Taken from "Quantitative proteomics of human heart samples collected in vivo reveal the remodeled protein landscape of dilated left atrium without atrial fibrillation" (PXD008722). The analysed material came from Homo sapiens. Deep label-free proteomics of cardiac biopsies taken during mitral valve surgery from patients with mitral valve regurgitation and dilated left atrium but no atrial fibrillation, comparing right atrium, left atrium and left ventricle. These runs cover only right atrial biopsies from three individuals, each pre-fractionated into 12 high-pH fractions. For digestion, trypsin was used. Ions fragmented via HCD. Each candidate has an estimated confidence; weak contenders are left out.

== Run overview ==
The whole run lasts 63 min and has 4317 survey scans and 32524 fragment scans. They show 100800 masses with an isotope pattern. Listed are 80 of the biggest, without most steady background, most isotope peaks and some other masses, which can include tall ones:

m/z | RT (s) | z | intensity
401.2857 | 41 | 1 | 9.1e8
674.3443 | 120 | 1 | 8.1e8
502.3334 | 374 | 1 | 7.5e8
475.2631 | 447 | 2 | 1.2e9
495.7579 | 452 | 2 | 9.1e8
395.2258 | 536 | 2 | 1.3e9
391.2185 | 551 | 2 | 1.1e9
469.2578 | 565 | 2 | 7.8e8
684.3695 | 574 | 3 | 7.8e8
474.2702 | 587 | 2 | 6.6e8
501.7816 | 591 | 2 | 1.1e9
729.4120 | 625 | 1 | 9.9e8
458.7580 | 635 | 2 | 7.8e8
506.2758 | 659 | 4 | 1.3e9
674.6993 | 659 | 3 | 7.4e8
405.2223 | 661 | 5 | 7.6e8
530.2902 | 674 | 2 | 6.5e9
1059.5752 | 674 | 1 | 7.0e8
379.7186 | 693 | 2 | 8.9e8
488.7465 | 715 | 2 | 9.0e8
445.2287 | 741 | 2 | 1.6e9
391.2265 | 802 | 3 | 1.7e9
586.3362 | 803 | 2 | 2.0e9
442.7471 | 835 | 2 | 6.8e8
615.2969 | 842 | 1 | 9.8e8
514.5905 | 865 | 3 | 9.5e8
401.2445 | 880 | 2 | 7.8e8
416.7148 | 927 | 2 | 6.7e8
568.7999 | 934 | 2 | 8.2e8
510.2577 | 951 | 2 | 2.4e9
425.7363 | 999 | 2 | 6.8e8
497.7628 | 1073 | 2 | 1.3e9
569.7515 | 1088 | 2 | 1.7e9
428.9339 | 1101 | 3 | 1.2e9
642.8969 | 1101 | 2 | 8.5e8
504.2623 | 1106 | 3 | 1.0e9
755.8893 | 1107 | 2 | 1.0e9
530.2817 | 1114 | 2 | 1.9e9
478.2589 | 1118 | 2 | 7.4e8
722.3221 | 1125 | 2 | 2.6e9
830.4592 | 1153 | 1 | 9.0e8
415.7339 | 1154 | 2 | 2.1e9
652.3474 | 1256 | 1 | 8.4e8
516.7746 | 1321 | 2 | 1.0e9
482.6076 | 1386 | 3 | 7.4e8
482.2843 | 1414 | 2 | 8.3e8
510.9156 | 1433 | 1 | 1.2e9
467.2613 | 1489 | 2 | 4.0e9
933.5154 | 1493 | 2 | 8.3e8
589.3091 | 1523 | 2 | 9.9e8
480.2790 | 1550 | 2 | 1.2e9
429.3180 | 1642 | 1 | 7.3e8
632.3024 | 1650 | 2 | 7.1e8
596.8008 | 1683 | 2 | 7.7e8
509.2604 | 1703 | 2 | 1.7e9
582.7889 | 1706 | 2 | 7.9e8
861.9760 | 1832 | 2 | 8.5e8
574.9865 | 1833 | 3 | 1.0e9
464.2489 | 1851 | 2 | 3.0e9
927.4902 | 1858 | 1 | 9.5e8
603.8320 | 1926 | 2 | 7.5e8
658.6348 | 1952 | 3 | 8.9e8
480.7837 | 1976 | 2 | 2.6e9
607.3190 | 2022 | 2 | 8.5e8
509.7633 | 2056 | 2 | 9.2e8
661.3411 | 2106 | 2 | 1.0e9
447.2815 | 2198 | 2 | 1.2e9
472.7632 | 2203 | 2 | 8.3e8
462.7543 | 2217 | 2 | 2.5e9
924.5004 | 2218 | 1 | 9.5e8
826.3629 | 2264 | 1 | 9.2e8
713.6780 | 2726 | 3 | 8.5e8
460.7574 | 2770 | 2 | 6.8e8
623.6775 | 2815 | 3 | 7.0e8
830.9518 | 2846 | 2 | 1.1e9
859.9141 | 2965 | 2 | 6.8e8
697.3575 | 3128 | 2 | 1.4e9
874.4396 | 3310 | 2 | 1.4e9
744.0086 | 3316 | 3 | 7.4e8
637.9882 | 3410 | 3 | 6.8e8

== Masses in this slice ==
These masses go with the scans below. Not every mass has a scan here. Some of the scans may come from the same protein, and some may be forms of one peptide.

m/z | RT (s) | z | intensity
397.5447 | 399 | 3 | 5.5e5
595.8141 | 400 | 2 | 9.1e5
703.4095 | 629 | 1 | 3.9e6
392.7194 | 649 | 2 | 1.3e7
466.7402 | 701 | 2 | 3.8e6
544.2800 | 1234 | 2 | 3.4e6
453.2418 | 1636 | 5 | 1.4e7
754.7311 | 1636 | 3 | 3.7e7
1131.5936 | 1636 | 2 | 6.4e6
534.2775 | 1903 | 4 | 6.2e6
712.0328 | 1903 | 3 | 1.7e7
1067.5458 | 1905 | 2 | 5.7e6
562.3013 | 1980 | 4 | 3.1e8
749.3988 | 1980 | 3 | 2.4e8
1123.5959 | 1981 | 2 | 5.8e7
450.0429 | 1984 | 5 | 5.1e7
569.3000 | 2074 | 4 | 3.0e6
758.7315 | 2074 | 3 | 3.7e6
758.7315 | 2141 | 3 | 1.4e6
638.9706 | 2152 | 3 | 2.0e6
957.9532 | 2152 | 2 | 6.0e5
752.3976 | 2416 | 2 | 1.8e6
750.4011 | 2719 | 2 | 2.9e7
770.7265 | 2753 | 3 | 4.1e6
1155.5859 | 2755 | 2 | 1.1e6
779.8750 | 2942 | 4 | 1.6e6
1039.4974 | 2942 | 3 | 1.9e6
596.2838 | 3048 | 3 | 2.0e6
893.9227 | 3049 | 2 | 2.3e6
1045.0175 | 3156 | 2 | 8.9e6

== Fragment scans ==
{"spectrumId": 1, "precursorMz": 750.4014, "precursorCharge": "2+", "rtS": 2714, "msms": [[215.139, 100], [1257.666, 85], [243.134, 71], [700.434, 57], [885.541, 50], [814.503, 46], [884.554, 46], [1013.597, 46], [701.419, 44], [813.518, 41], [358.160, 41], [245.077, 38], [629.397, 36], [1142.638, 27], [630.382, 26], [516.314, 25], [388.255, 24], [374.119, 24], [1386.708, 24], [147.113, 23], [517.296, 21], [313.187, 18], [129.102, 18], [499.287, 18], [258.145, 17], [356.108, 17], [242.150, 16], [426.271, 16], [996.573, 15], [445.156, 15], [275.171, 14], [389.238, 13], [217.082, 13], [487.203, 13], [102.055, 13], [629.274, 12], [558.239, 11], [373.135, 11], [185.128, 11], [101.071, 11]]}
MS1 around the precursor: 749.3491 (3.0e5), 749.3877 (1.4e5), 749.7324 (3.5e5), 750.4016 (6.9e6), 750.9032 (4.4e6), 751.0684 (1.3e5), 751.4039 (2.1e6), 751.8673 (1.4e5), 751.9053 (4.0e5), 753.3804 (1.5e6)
Rank 1: IEDEQALAIQ[Deamidated]LQK (70%) / IEDEQ[Deamidated]ALAIQLQK (15%)
Localization is not certain.
From: Myosin-4 (MYH4, Q9Y623)
Peaks accounted for (first sequence): 101.071 is immonium Q, 102.055 is immonium E, 129.102 is y1-H2O, 147.113 is y1, 185.128 is int. AL, 215.139 is a2, 217.082 is int. ED-CO, 242.150 is int. LQ, 243.134 is b2, 245.077 is int. ED, 258.145 is y2-NH3, 275.171 is y2, 313.187 is int. QAL, 356.108 is int. EDE-H2O, 358.160 is b3, 373.135 is int. DEQ, 374.119 is int. EDE, 388.255 is y3, 487.203 is b4, 499.287 is y4-H2O, 517.296 is y4, 630.382 is y5, 701.419 is y6, 814.503 is y7, 885.541 is y8, 996.573 is y9-NH3, 1013.597 is y9, 1142.638 is y10, 1257.666 is y11, 1386.708 is y12

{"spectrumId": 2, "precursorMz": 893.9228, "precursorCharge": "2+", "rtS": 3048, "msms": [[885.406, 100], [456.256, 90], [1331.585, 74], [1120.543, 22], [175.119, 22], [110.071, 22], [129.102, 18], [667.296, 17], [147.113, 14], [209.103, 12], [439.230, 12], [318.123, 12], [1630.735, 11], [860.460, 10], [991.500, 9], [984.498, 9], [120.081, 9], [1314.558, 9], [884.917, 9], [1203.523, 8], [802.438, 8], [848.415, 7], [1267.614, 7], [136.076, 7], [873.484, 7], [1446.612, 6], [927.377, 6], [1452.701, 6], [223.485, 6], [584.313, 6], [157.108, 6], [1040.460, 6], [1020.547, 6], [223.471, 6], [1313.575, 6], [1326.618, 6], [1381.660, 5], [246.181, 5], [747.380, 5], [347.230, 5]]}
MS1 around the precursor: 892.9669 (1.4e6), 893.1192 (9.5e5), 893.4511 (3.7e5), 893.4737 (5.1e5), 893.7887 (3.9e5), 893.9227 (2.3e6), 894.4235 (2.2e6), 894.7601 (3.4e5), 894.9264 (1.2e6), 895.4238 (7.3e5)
Rank 1: RALDQYLMEFNAC[Carbamidomethyl]R (99%)
From: Complement component C8 alpha chain (C8A, P07357)
Peaks accounted for: 120.081 is immonium F, 136.076 is immonium Y, 157.108 is y1-H2O, 175.119 is y1, 318.123 is y2-NH3, 439.230 is b4-NH3, 456.256 is b4, 584.313 is b5, 667.296 is y5, 747.380 is b6, 860.460 is b7, 884.917 is precursor-H2O 2+, 885.406 is precursor-NH3 2+, 927.377 is y7, 991.500 is b8, 1040.460 is y8, 1120.543 is b9, 1203.523 is y9, 1267.614 is b10, 1313.575 is y10-H2O, 1314.558 is y10-NH3, 1331.585 is y10, 1381.660 is b11, 1446.612 is y11, 1452.701 is b12, 1630.735 is y13

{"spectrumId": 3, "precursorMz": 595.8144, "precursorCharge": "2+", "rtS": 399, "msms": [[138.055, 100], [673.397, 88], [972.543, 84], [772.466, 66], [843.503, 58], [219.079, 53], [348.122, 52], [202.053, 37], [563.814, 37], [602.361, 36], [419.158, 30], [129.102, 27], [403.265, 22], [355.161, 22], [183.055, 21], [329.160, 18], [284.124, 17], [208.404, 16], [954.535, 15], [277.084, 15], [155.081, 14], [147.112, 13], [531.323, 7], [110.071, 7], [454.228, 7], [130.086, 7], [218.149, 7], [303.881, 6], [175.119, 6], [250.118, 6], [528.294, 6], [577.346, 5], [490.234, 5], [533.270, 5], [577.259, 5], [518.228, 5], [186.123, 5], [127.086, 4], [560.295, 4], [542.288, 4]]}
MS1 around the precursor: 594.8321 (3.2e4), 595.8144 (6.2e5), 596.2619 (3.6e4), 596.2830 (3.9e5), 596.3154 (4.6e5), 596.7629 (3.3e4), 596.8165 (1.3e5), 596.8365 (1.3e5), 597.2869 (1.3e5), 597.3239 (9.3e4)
Rank 1: AM[Oxidation]EAVAAQGKAK (99%)
From: Phosphoglycerate mutase 2 (PGAM2, P15259) (or a close relative)
Peaks accounted for: 129.102 is y1-H2O, 130.086 is y1-NH3, 147.112 is y1, 155.081 is b2-CH4SO, 186.123 is int. GK, 218.149 is y2, 219.079 is b2, 277.084 is int. M[Oxidation]E, 284.124 is b3-CH4SO, 348.122 is b3, 355.161 is b4-CH4SO, 403.265 is y4, 419.158 is b4, 454.228 is b5-CH4SO, 490.234 is a5, 518.228 is b5, 528.294 is y11-CH4SO 2+, 531.323 is y5, 560.295 is y11 2+, 563.814 is precursor-CH4SO 2+, 602.361 is y6, 673.397 is y7, 772.466 is y8, 843.503 is y9, 954.535 is y10-H2O, 972.543 is y10

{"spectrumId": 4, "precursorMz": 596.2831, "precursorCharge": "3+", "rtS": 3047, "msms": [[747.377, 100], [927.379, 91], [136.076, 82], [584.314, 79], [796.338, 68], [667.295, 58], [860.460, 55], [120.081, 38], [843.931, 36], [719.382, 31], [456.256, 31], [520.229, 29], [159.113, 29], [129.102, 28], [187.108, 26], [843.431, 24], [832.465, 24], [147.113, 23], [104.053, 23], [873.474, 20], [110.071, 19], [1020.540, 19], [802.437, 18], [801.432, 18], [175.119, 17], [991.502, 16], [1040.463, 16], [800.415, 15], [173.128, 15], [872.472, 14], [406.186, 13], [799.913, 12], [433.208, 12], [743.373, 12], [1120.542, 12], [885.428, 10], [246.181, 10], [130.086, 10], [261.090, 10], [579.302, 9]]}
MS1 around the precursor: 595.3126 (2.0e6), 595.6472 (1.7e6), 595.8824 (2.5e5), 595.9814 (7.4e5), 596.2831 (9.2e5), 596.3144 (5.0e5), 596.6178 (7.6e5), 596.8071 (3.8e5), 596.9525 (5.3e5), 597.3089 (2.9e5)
Same neutral mass as scan 2, in a different charge state and at about the same time. Recurring here: that scan's b6, b7, b8, b9, y1, y5, y7 and y8.
Rank 1: RALDQYLMEFNAC[Carbamidomethyl]R (99%)
From: Complement component C8 alpha chain (C8A, P07357)
Peaks accounted for: 104.053 is immonium M, 120.081 is immonium F, 136.076 is immonium Y, 175.119 is y1, 261.090 is int. ME, 406.186 is y3, 456.256 is b4, 520.229 is y4, 584.314 is b5, 667.295 is y5, 719.382 is a6, 747.377 is b6, 796.338 is y6, 832.465 is a7, 843.431 is b7-NH3, 860.460 is b7, 927.379 is y7, 991.502 is b8, 1040.463 is y8, 1120.542 is b9

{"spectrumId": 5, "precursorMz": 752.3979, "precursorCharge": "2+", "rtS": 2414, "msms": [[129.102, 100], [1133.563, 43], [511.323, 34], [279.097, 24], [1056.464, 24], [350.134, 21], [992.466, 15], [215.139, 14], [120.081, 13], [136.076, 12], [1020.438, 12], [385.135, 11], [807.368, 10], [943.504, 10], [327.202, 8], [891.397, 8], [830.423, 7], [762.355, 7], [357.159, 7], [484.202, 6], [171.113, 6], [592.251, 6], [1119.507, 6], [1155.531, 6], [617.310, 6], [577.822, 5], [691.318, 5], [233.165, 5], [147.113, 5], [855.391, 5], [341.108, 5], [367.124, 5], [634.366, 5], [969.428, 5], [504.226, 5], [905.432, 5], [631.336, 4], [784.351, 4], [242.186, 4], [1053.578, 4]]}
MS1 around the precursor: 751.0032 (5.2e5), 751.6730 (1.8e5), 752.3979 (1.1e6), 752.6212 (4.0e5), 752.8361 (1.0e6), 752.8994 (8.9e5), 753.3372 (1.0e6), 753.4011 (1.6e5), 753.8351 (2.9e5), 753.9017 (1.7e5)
Rank 1: ELKPTKPMQFLGD (75%)
From: Phosphoglycerate mutase 2 (PGAM2, P15259), if the peptide is right
Peaks accounted for: 120.081 is immonium F, 215.139 is a2, 631.336 is y11 2+, 807.368 is y7, 1053.578 is b9, 1133.563 is y10

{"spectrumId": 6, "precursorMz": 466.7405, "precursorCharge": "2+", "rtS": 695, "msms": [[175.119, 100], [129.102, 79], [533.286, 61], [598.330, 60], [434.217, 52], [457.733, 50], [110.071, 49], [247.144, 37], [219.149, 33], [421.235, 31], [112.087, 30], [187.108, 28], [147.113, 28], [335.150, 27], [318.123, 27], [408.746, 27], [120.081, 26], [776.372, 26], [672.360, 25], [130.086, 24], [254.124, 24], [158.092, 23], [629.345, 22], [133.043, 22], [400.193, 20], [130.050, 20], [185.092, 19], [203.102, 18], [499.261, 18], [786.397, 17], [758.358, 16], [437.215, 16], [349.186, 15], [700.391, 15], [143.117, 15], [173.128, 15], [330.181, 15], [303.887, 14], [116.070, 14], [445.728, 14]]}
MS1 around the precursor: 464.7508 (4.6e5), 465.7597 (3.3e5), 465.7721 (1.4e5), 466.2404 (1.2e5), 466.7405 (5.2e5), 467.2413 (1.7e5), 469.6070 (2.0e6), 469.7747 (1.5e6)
Rank 1: [Acetyl]-SNRVVC[Carbamidomethyl]R (99%)
From: Protein MEMO1 (MEMO1, Q9Y316)
Peaks accounted for: 112.087 is immonium R-NH3, 130.050 is b1, 133.043 is immonium C(cam), 158.092 is y1-NH3, 175.119 is y1, 318.123 is y2-NH3, 335.150 is y2, 400.193 is b3, 434.217 is y3, 457.733 is precursor-H2O 2+, 499.261 is b4, 533.286 is y4, 598.330 is b5, 672.360 is y5-NH3, 758.358 is b6, 786.397 is y6-NH3

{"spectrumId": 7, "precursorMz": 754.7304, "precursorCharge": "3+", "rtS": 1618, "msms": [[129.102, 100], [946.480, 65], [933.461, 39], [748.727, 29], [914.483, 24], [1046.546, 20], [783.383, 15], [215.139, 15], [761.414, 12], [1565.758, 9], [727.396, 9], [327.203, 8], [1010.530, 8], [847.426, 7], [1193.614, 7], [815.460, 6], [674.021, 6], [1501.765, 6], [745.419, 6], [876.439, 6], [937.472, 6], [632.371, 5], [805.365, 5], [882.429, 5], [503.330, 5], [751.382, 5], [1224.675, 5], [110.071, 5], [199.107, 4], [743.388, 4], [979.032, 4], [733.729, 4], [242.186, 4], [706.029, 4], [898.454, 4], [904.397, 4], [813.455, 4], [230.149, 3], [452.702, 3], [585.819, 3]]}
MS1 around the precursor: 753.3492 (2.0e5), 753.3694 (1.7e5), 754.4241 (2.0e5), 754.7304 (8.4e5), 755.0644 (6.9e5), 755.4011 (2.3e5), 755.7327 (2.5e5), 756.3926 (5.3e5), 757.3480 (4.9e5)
Rank 1: ELKPTKPM[Oxidation]QFLGDEETVRK (99%)
From: Phosphoglycerate mutase 2 (PGAM2, P15259)
Peaks accounted for: 129.102 is y1-H2O, 199.107 is int. PT, 215.139 is a2, 230.149 is int. TK, 242.186 is int. LK, 327.203 is int. KPT, 503.330 is y4, 632.371 is y5, 674.021 is y17 3+, 748.727 is precursor-H2O 3+, 751.382 is b13 2+, 761.414 is y6, 783.383 is y13 2+, 847.426 is y14 2+, 876.439 is y7, 914.483 is y16-CH4SO 2+, 933.461 is y8, 937.472 is y16-H2O 2+, 946.480 is y16 2+, 1010.530 is y17 2+, 1046.546 is y9, 1193.614 is y10, 1501.765 is b13, 1565.758 is y13

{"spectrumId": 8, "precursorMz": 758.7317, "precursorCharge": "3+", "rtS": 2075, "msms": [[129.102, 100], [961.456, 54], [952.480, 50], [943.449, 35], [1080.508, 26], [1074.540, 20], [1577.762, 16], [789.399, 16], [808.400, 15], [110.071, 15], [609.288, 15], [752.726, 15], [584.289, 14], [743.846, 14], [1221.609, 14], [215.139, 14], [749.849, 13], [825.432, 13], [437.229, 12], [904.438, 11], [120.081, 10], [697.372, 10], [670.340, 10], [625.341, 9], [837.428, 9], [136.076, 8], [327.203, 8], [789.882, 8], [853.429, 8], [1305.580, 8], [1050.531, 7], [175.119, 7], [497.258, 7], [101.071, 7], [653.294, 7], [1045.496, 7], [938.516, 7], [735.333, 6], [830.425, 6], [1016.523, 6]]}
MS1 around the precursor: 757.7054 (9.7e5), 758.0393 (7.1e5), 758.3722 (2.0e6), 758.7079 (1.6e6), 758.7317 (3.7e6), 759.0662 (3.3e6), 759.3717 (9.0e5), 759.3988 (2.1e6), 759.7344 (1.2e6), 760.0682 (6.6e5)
Relative to scan 7, this peptide measures about 12.00 Da heavier. Shifted by that mass, divided by the ion's charge: scan 7's y13 to 1577.762, y14 2+ to 853.429, y16 2+ to 952.480, y17 2+ to 1016.523.
Rank 1: ELKPTKPMQFLGDEET[Formyl]VRK (85%)
From: Phosphoglycerate mutase 2 (PGAM2, P15259)
Peaks accounted for: 101.071 is immonium Q, 120.081 is immonium F, 129.102 is y1-H2O, 215.139 is a2, 327.203 is int. KPT, 752.726 is precursor-H2O 3+, 853.429 is y14 2+, 904.438 is y7, 943.449 is y8-H2O, 952.480 is y16 2+, 961.456 is y8, 1016.523 is y17 2+, 1074.540 is y9, 1221.609 is y10, 1577.762 is y13

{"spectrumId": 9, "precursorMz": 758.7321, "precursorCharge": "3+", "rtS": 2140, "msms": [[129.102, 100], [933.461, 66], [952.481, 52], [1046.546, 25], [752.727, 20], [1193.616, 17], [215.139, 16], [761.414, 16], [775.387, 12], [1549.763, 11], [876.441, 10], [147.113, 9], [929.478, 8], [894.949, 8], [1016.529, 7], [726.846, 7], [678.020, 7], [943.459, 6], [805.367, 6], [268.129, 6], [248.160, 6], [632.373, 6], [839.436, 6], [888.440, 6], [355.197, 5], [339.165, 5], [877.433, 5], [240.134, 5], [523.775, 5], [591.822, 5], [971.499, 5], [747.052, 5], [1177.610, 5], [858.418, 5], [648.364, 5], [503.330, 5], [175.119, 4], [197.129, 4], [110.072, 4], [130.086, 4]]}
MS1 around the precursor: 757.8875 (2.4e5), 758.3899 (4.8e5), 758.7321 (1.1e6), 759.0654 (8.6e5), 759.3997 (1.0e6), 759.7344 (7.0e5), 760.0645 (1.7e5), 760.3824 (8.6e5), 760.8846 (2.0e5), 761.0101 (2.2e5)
Relative to scan 7, this peptide measures about 12.01 Da heavier. Shared peaks include that scan's y4, y5, y6, y7, y8, y9 and y10. Shifted by that mass, divided by the ion's charge: that scan's y16 2+ to 952.481, y17 2+ to 1016.529, y17 3+ to 678.020.
Rank 1: ELKPT[Formyl]KPMQFLGDEETVRK (85%)
From: Phosphoglycerate mutase 2 (PGAM2, P15259)
Peaks accounted for: 129.102 is y1-H2O, 130.086 is y1-NH3, 147.113 is y1, 215.139 is a2, 355.197 is int. KPT[Formyl], 503.330 is y4, 523.775 is y9 2+, 632.373 is y5, 678.020 is y17 3+, 752.727 is precursor-H2O 3+, 761.414 is y6, 775.387 is y13 2+, 839.436 is y14 2+, 876.441 is y7, 877.433 is b15-H2O 2+, 894.949 is y15-H2O 2+, 933.461 is y8, 952.481 is y16 2+, 1016.529 is y17 2+, 1046.546 is y9, 1193.616 is y10, 1549.763 is y13

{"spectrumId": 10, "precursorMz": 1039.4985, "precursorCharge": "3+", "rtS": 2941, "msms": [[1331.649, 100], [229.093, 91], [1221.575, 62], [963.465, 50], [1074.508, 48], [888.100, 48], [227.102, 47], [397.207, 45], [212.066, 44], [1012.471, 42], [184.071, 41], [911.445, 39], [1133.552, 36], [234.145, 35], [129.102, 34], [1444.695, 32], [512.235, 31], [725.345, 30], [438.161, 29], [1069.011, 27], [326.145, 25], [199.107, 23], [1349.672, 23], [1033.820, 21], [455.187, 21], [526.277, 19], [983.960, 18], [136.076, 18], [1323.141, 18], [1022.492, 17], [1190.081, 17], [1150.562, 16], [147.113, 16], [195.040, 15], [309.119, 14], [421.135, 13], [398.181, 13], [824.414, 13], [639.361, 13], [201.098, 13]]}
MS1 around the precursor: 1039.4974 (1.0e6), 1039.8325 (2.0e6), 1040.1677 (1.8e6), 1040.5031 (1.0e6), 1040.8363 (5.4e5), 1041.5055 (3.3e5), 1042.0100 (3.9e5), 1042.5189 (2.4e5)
Rank 1: NNPEPWNKLGPNDQYKFYSVNVDYSK (99%)
From: Cytochrome c oxidase subunit NDUFA4 (NDUFA4, O00483)
Peaks accounted for: 129.102 is y1-H2O, 136.076 is immonium Y, 147.113 is y1, 199.107 is y3 2+, 201.098 is a2, 212.066 is b2-NH3, 227.102 is int. PE, 229.093 is b2, 234.145 is y2, 309.119 is b3-NH3, 326.145 is b3, 397.207 is y3, 398.181 is int. PWN, 438.161 is b4-NH3, 455.187 is b4, 512.235 is y4, 526.277 is int. PWNK, 639.361 is int. PWNKL, 725.345 is y6, 824.414 is y7, 911.445 is y8, 963.465 is y24 3+, 983.960 is y16 2+, 1012.471 is y17 2+, 1033.820 is precursor-NH3 3+, 1069.011 is y18 2+, 1074.508 is y9, 1150.562 is b10, 1190.081 is y20 2+, 1221.575 is y10, 1323.141 is y22-NH3 2+, 1331.649 is y22 2+, 1349.672 is y11, 1444.695 is y24 2+

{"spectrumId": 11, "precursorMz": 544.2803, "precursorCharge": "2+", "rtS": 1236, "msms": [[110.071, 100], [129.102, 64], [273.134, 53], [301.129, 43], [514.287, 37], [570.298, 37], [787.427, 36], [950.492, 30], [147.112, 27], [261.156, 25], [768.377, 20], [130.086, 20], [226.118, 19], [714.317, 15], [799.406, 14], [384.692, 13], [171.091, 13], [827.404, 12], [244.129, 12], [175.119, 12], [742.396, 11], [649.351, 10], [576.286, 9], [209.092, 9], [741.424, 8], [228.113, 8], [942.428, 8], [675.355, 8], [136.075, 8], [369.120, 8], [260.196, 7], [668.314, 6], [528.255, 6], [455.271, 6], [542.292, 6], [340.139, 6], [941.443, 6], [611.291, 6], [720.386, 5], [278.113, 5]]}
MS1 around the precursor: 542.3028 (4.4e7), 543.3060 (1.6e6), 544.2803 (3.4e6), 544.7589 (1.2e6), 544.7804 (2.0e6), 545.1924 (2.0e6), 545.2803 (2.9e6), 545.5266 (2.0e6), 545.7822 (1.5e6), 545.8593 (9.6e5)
Rank 1: HYGGLT[Formyl]GLNK (75%)
From: Phosphoglycerate mutase 2 (PGAM2, P15259) (or a close relative), if the peptide is right
Peaks accounted for: 110.071 is immonium H, 129.102 is y1-H2O, 130.086 is y1-NH3, 136.075 is immonium Y, 147.112 is y1, 244.129 is y2-NH3, 261.156 is y2, 273.134 is a2, 278.113 is int. YGG, 301.129 is b2, 340.139 is b3-H2O, 528.255 is b5, 542.292 is y5-H2O, 714.317 is b7, 787.427 is y8, 799.406 is a8, 827.404 is b8, 941.443 is b9, 950.492 is y9

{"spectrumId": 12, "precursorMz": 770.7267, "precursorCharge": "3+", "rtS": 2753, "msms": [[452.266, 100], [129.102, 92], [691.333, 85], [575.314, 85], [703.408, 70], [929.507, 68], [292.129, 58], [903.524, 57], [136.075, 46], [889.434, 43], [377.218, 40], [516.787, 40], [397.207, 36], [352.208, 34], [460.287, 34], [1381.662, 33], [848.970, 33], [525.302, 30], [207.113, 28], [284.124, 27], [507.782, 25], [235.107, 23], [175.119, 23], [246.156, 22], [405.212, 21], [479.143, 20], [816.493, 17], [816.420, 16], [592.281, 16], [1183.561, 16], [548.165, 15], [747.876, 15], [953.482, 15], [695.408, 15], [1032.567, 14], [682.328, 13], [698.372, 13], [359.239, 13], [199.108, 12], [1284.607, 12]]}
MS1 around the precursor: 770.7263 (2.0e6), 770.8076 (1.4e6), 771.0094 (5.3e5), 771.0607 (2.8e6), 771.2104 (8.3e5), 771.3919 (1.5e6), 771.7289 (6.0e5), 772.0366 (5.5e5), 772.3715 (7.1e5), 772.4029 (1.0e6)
Rank 1: YAGLKPGELPTC[Trioxidation]ESLKDTIAR (90%)
From: Phosphoglycerate mutase 2 (PGAM2, P15259)
Peaks accounted for: 136.075 is immonium Y, 175.119 is y1, 199.108 is int. PT, 207.113 is a2, 235.107 is b2, 246.156 is y2, 284.124 is int. PGE, 292.129 is b3, 352.208 is y6 2+, 359.239 is y3, 377.218 is a4, 397.207 is int. PGEL, 405.212 is b4, 452.266 is y8 2+, 460.287 is y4, 479.143 is int. PTC[Trioxidation]E, 507.782 is y9-H2O 2+, 516.787 is y9 2+, 575.314 is y5, 592.281 is y10 2+, 682.328 is y12-H2O 2+, 691.333 is y12 2+, 703.408 is y6, 747.876 is y13 2+, 816.420 is b8, 816.493 is y7, 889.434 is y16 2+, 903.524 is y8, 929.507 is b9, 953.482 is y17 2+, 1032.567 is y9, 1183.561 is y10, 1284.607 is y11, 1381.662 is y12

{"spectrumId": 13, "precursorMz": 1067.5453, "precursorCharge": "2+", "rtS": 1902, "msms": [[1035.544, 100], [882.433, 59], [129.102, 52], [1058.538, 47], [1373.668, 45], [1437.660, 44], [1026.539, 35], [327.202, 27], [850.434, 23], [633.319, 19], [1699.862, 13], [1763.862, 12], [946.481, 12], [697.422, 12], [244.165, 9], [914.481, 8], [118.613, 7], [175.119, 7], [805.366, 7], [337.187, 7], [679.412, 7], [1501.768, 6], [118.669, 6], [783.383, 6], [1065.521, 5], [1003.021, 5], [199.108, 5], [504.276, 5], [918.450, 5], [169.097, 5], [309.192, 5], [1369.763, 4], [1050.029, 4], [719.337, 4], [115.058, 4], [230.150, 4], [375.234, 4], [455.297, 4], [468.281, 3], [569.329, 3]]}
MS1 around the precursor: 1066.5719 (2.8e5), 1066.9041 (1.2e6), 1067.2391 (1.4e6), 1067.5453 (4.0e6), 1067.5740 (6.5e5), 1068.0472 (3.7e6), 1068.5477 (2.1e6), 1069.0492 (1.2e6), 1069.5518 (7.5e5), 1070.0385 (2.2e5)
Relative to scan 7, the neutral mass is about 128.09 Da lighter. The peaks in common include scan 7's b13. Moved by the same mass: that scan's y4 to 375.234 (y3 here), y5 to 504.276 (y4 here), y6 to 633.319 (y5 here), y8 to 805.366 (y7 here), y9 to 918.450 (y8 here).
Rank 1: ELKPTKPM[Oxidation]QFLGDEETVR (99%)
From: Phosphoglycerate mutase 2 (PGAM2, P15259)
Peaks accounted for: 175.119 is y1, 199.108 is int. PT, 230.150 is int. TK, 309.192 is int. KPT-H2O, 327.202 is int. KPT, 375.234 is y3, 455.297 is int. KPTK, 468.281 is b4, 504.276 is y4, 569.329 is b5, 633.319 is y5, 679.412 is b6-H2O, 697.422 is b6, 719.337 is y12 2+, 783.383 is y13 2+, 805.366 is y7, 850.434 is y15-CH4SO 2+, 882.433 is y15 2+, 914.481 is y16-CH4SO 2+, 918.450 is y8, 946.481 is y16 2+, 1003.021 is y17 2+, 1035.544 is precursor-CH4SO 2+, 1058.538 is precursor-H2O 2+, 1065.521 is y9, 1373.668 is y12-CH4SO, 1437.660 is y12, 1501.768 is b13, 1699.862 is y15-CH4SO, 1763.862 is y15

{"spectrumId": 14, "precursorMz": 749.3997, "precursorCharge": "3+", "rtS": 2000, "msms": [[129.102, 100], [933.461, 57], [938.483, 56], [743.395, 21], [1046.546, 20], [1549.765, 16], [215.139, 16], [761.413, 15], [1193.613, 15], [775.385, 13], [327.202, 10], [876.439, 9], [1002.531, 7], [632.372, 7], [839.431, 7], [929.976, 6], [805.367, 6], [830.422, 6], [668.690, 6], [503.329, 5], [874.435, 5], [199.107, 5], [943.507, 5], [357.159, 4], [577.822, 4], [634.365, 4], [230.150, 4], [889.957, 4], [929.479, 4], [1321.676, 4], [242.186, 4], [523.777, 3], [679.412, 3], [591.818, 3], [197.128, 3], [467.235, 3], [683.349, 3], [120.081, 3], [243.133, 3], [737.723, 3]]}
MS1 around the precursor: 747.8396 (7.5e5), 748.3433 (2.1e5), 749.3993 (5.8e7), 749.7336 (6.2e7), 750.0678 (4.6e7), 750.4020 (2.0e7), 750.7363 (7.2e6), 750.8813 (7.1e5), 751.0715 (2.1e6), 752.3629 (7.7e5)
Against scan 7, this peptide measures about 15.99 Da lighter. Recurring here: scan 7's y4, y5, y6, y7, y8, y9 and y10. Moved by the same mass, divided by the ion's charge: scan 7's b13 2+ to 743.395, y13 to 1549.765, y13 2+ to 775.385, y14 2+ to 839.431, y16 2+ to 938.483.
Rank 1: ELKPTKPMQFLGDEETVRK (99%)
From: Phosphoglycerate mutase 2 (PGAM2, P15259)
Peaks accounted for: 120.081 is immonium F, 129.102 is y1-H2O, 199.107 is int. PT, 215.139 is a2, 230.150 is int. TK, 242.186 is int. LK, 243.133 is b2, 327.202 is int. KPT, 357.159 is int. PMQ, 467.235 is y8 2+, 503.329 is y4, 523.777 is y9 2+, 591.818 is b10-H2O 2+, 632.372 is y5, 668.690 is y17 3+, 679.412 is b6-H2O, 683.349 is int. PTKPMQ, 743.395 is b13 2+, 761.413 is y6, 775.385 is y13 2+, 830.422 is y14-H2O 2+, 839.431 is y14 2+, 876.439 is y7, 889.957 is y15 2+, 929.479 is y16-H2O 2+, 929.976 is y16-NH3 2+, 933.461 is y8, 938.483 is y16 2+, 1002.531 is y17 2+, 1046.546 is y9, 1193.613 is y10, 1321.676 is y11, 1549.765 is y13

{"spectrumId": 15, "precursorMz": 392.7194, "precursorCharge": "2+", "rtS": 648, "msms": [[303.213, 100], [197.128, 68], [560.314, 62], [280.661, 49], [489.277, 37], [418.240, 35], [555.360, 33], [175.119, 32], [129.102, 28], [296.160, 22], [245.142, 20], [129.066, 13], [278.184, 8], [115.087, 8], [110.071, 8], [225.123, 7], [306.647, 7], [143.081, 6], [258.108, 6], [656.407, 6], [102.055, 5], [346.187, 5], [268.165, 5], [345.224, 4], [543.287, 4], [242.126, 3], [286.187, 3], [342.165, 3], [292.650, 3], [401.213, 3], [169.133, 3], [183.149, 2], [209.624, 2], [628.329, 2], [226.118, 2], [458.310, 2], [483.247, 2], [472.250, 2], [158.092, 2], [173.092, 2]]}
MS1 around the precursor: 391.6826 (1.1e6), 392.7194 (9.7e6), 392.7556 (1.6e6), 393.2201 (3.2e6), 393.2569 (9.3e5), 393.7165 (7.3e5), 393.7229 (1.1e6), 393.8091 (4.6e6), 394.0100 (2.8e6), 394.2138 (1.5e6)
Rank 1: [Gln->pyro-Glu]-QIAADRK (75%)
Peaks accounted for: 115.087 is int. AA-CO, 129.102 is y1-H2O, 143.081 is int. AA, 197.128 is a2, 225.123 is b2, 245.142 is y4 2+, 258.108 is int. AAD, 268.165 is a3, 280.661 is y5 2+, 286.187 is y2-NH3, 296.160 is b3, 303.213 is y2, 401.213 is y3-NH3, 418.240 is y3, 472.250 is y4-NH3, 489.277 is y4, 543.287 is y5-NH3, 560.314 is y5

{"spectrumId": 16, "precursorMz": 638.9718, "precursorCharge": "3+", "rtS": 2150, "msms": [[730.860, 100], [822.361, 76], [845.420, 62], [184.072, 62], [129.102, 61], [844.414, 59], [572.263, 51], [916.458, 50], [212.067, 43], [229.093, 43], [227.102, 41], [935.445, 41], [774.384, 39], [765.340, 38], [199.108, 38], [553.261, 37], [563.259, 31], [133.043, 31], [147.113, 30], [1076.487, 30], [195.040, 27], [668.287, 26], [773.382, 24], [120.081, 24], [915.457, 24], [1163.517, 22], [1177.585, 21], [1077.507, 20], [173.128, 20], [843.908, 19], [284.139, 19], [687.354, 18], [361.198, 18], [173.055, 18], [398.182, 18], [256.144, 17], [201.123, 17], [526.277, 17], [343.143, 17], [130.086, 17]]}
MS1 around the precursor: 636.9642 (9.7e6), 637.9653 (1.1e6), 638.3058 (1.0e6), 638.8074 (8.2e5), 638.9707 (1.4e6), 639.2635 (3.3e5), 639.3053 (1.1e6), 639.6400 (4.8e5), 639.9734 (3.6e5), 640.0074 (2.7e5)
Compared with scan 10, this peptide measures about 1201.58 Da lighter. The peaks in common include scan 10's b2 and y1. Shifted by that mass, divided by the ion's charge: scan 10's y22 2+ to 730.860 (y12 2+ here), y24 2+ to 843.908 (y14 2+ here).
Rank 1: NNPEPWNKLGPN[Deamidated]DQYK (95%)
From: Cytochrome c oxidase subunit NDUFA4 (NDUFA4, O00483)
Peaks accounted for: 129.102 is y1-H2O, 130.086 is y1-NH3, 147.113 is y1, 212.067 is b2-NH3, 229.093 is b2, 398.182 is int. PWN, 526.277 is int. PWNK, 553.261 is y4, 668.287 is y5, 730.860 is y12 2+, 765.340 is y6, 822.361 is y7, 843.908 is y14 2+, 935.445 is y8, 1177.585 is y10

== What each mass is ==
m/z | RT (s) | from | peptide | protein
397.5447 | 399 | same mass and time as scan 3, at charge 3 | AM[Oxidation]EAVAAQGKAK | PGAM2 (or a close relative)
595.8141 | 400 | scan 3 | AM[Oxidation]EAVAAQGKAK | PGAM2 (or a close relative)
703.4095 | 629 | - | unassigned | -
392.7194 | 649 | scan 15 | [Gln->pyro-Glu]-QIAADRK (uncertain) | -
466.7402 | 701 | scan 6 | [Acetyl]-SNRVVC[Carbamidomethyl]R | MEMO1
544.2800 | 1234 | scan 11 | HYGGLT[Formyl]GLNK (uncertain) | PGAM2 (or a close relative), if the peptide is right
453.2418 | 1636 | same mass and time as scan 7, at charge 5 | ELKPTKPM[Oxidation]QFLGDEETVRK | PGAM2
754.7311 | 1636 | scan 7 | ELKPTKPM[Oxidation]QFLGDEETVRK | PGAM2
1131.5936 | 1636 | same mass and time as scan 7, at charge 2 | ELKPTKPM[Oxidation]QFLGDEETVRK | PGAM2
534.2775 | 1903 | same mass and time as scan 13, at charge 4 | ELKPTKPM[Oxidation]QFLGDEETVR | PGAM2
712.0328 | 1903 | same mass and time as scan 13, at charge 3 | ELKPTKPM[Oxidation]QFLGDEETVR | PGAM2
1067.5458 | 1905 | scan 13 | ELKPTKPM[Oxidation]QFLGDEETVR | PGAM2
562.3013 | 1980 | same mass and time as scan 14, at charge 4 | ELKPTKPMQFLGDEETVRK | PGAM2
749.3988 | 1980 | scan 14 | ELKPTKPMQFLGDEETVRK | PGAM2
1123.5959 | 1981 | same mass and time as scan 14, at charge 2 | ELKPTKPMQFLGDEETVRK | PGAM2
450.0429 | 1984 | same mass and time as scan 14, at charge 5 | ELKPTKPMQFLGDEETVRK | PGAM2
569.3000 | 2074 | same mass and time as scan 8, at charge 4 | ELKPTKPMQFLGDEET[Formyl]VRK | PGAM2
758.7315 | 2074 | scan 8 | ELKPTKPMQFLGDEET[Formyl]VRK | PGAM2
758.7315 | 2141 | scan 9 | ELKPT[Formyl]KPMQFLGDEETVRK | PGAM2
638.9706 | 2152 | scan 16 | NNPEPWNKLGPN[Deamidated]DQYK | NDUFA4
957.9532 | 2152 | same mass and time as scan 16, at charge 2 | NNPEPWNKLGPN[Deamidated]DQYK | NDUFA4
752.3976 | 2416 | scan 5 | ELKPTKPMQFLGD (uncertain) | PGAM2, if the peptide is right
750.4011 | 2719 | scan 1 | IEDEQALAIQ[Deamidated]LQK (site uncertain) | MYH4
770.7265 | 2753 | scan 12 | YAGLKPGELPTC[Trioxidation]ESLKDTIAR | PGAM2
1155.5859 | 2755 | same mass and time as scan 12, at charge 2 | YAGLKPGELPTC[Trioxidation]ESLKDTIAR | PGAM2
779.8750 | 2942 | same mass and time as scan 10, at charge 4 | NNPEPWNKLGPNDQYKFYSVNVDYSK | NDUFA4
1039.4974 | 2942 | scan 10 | NNPEPWNKLGPNDQYKFYSVNVDYSK | NDUFA4
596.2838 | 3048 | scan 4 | RALDQYLMEFNAC[Carbamidomethyl]R | C8A
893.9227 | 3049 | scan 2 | RALDQYLMEFNAC[Carbamidomethyl]R | C8A
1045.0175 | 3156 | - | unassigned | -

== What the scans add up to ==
- Scans 3, 7, 8, 9, 12, 13 and 14: 4 peptides of Phosphoglycerate mutase 2 (PGAM2, P15259). These scans cover residues 142-162 and 223-253 of its 253 residues. 1 of the peptides could also come from a close relative. Scans 5 and 11 may belong here too.
- Scans 10 and 16: 2 peptides of Cytochrome c oxidase subunit NDUFA4 (NDUFA4, O00483). These scans cover residues 48-73 of its 81 residues.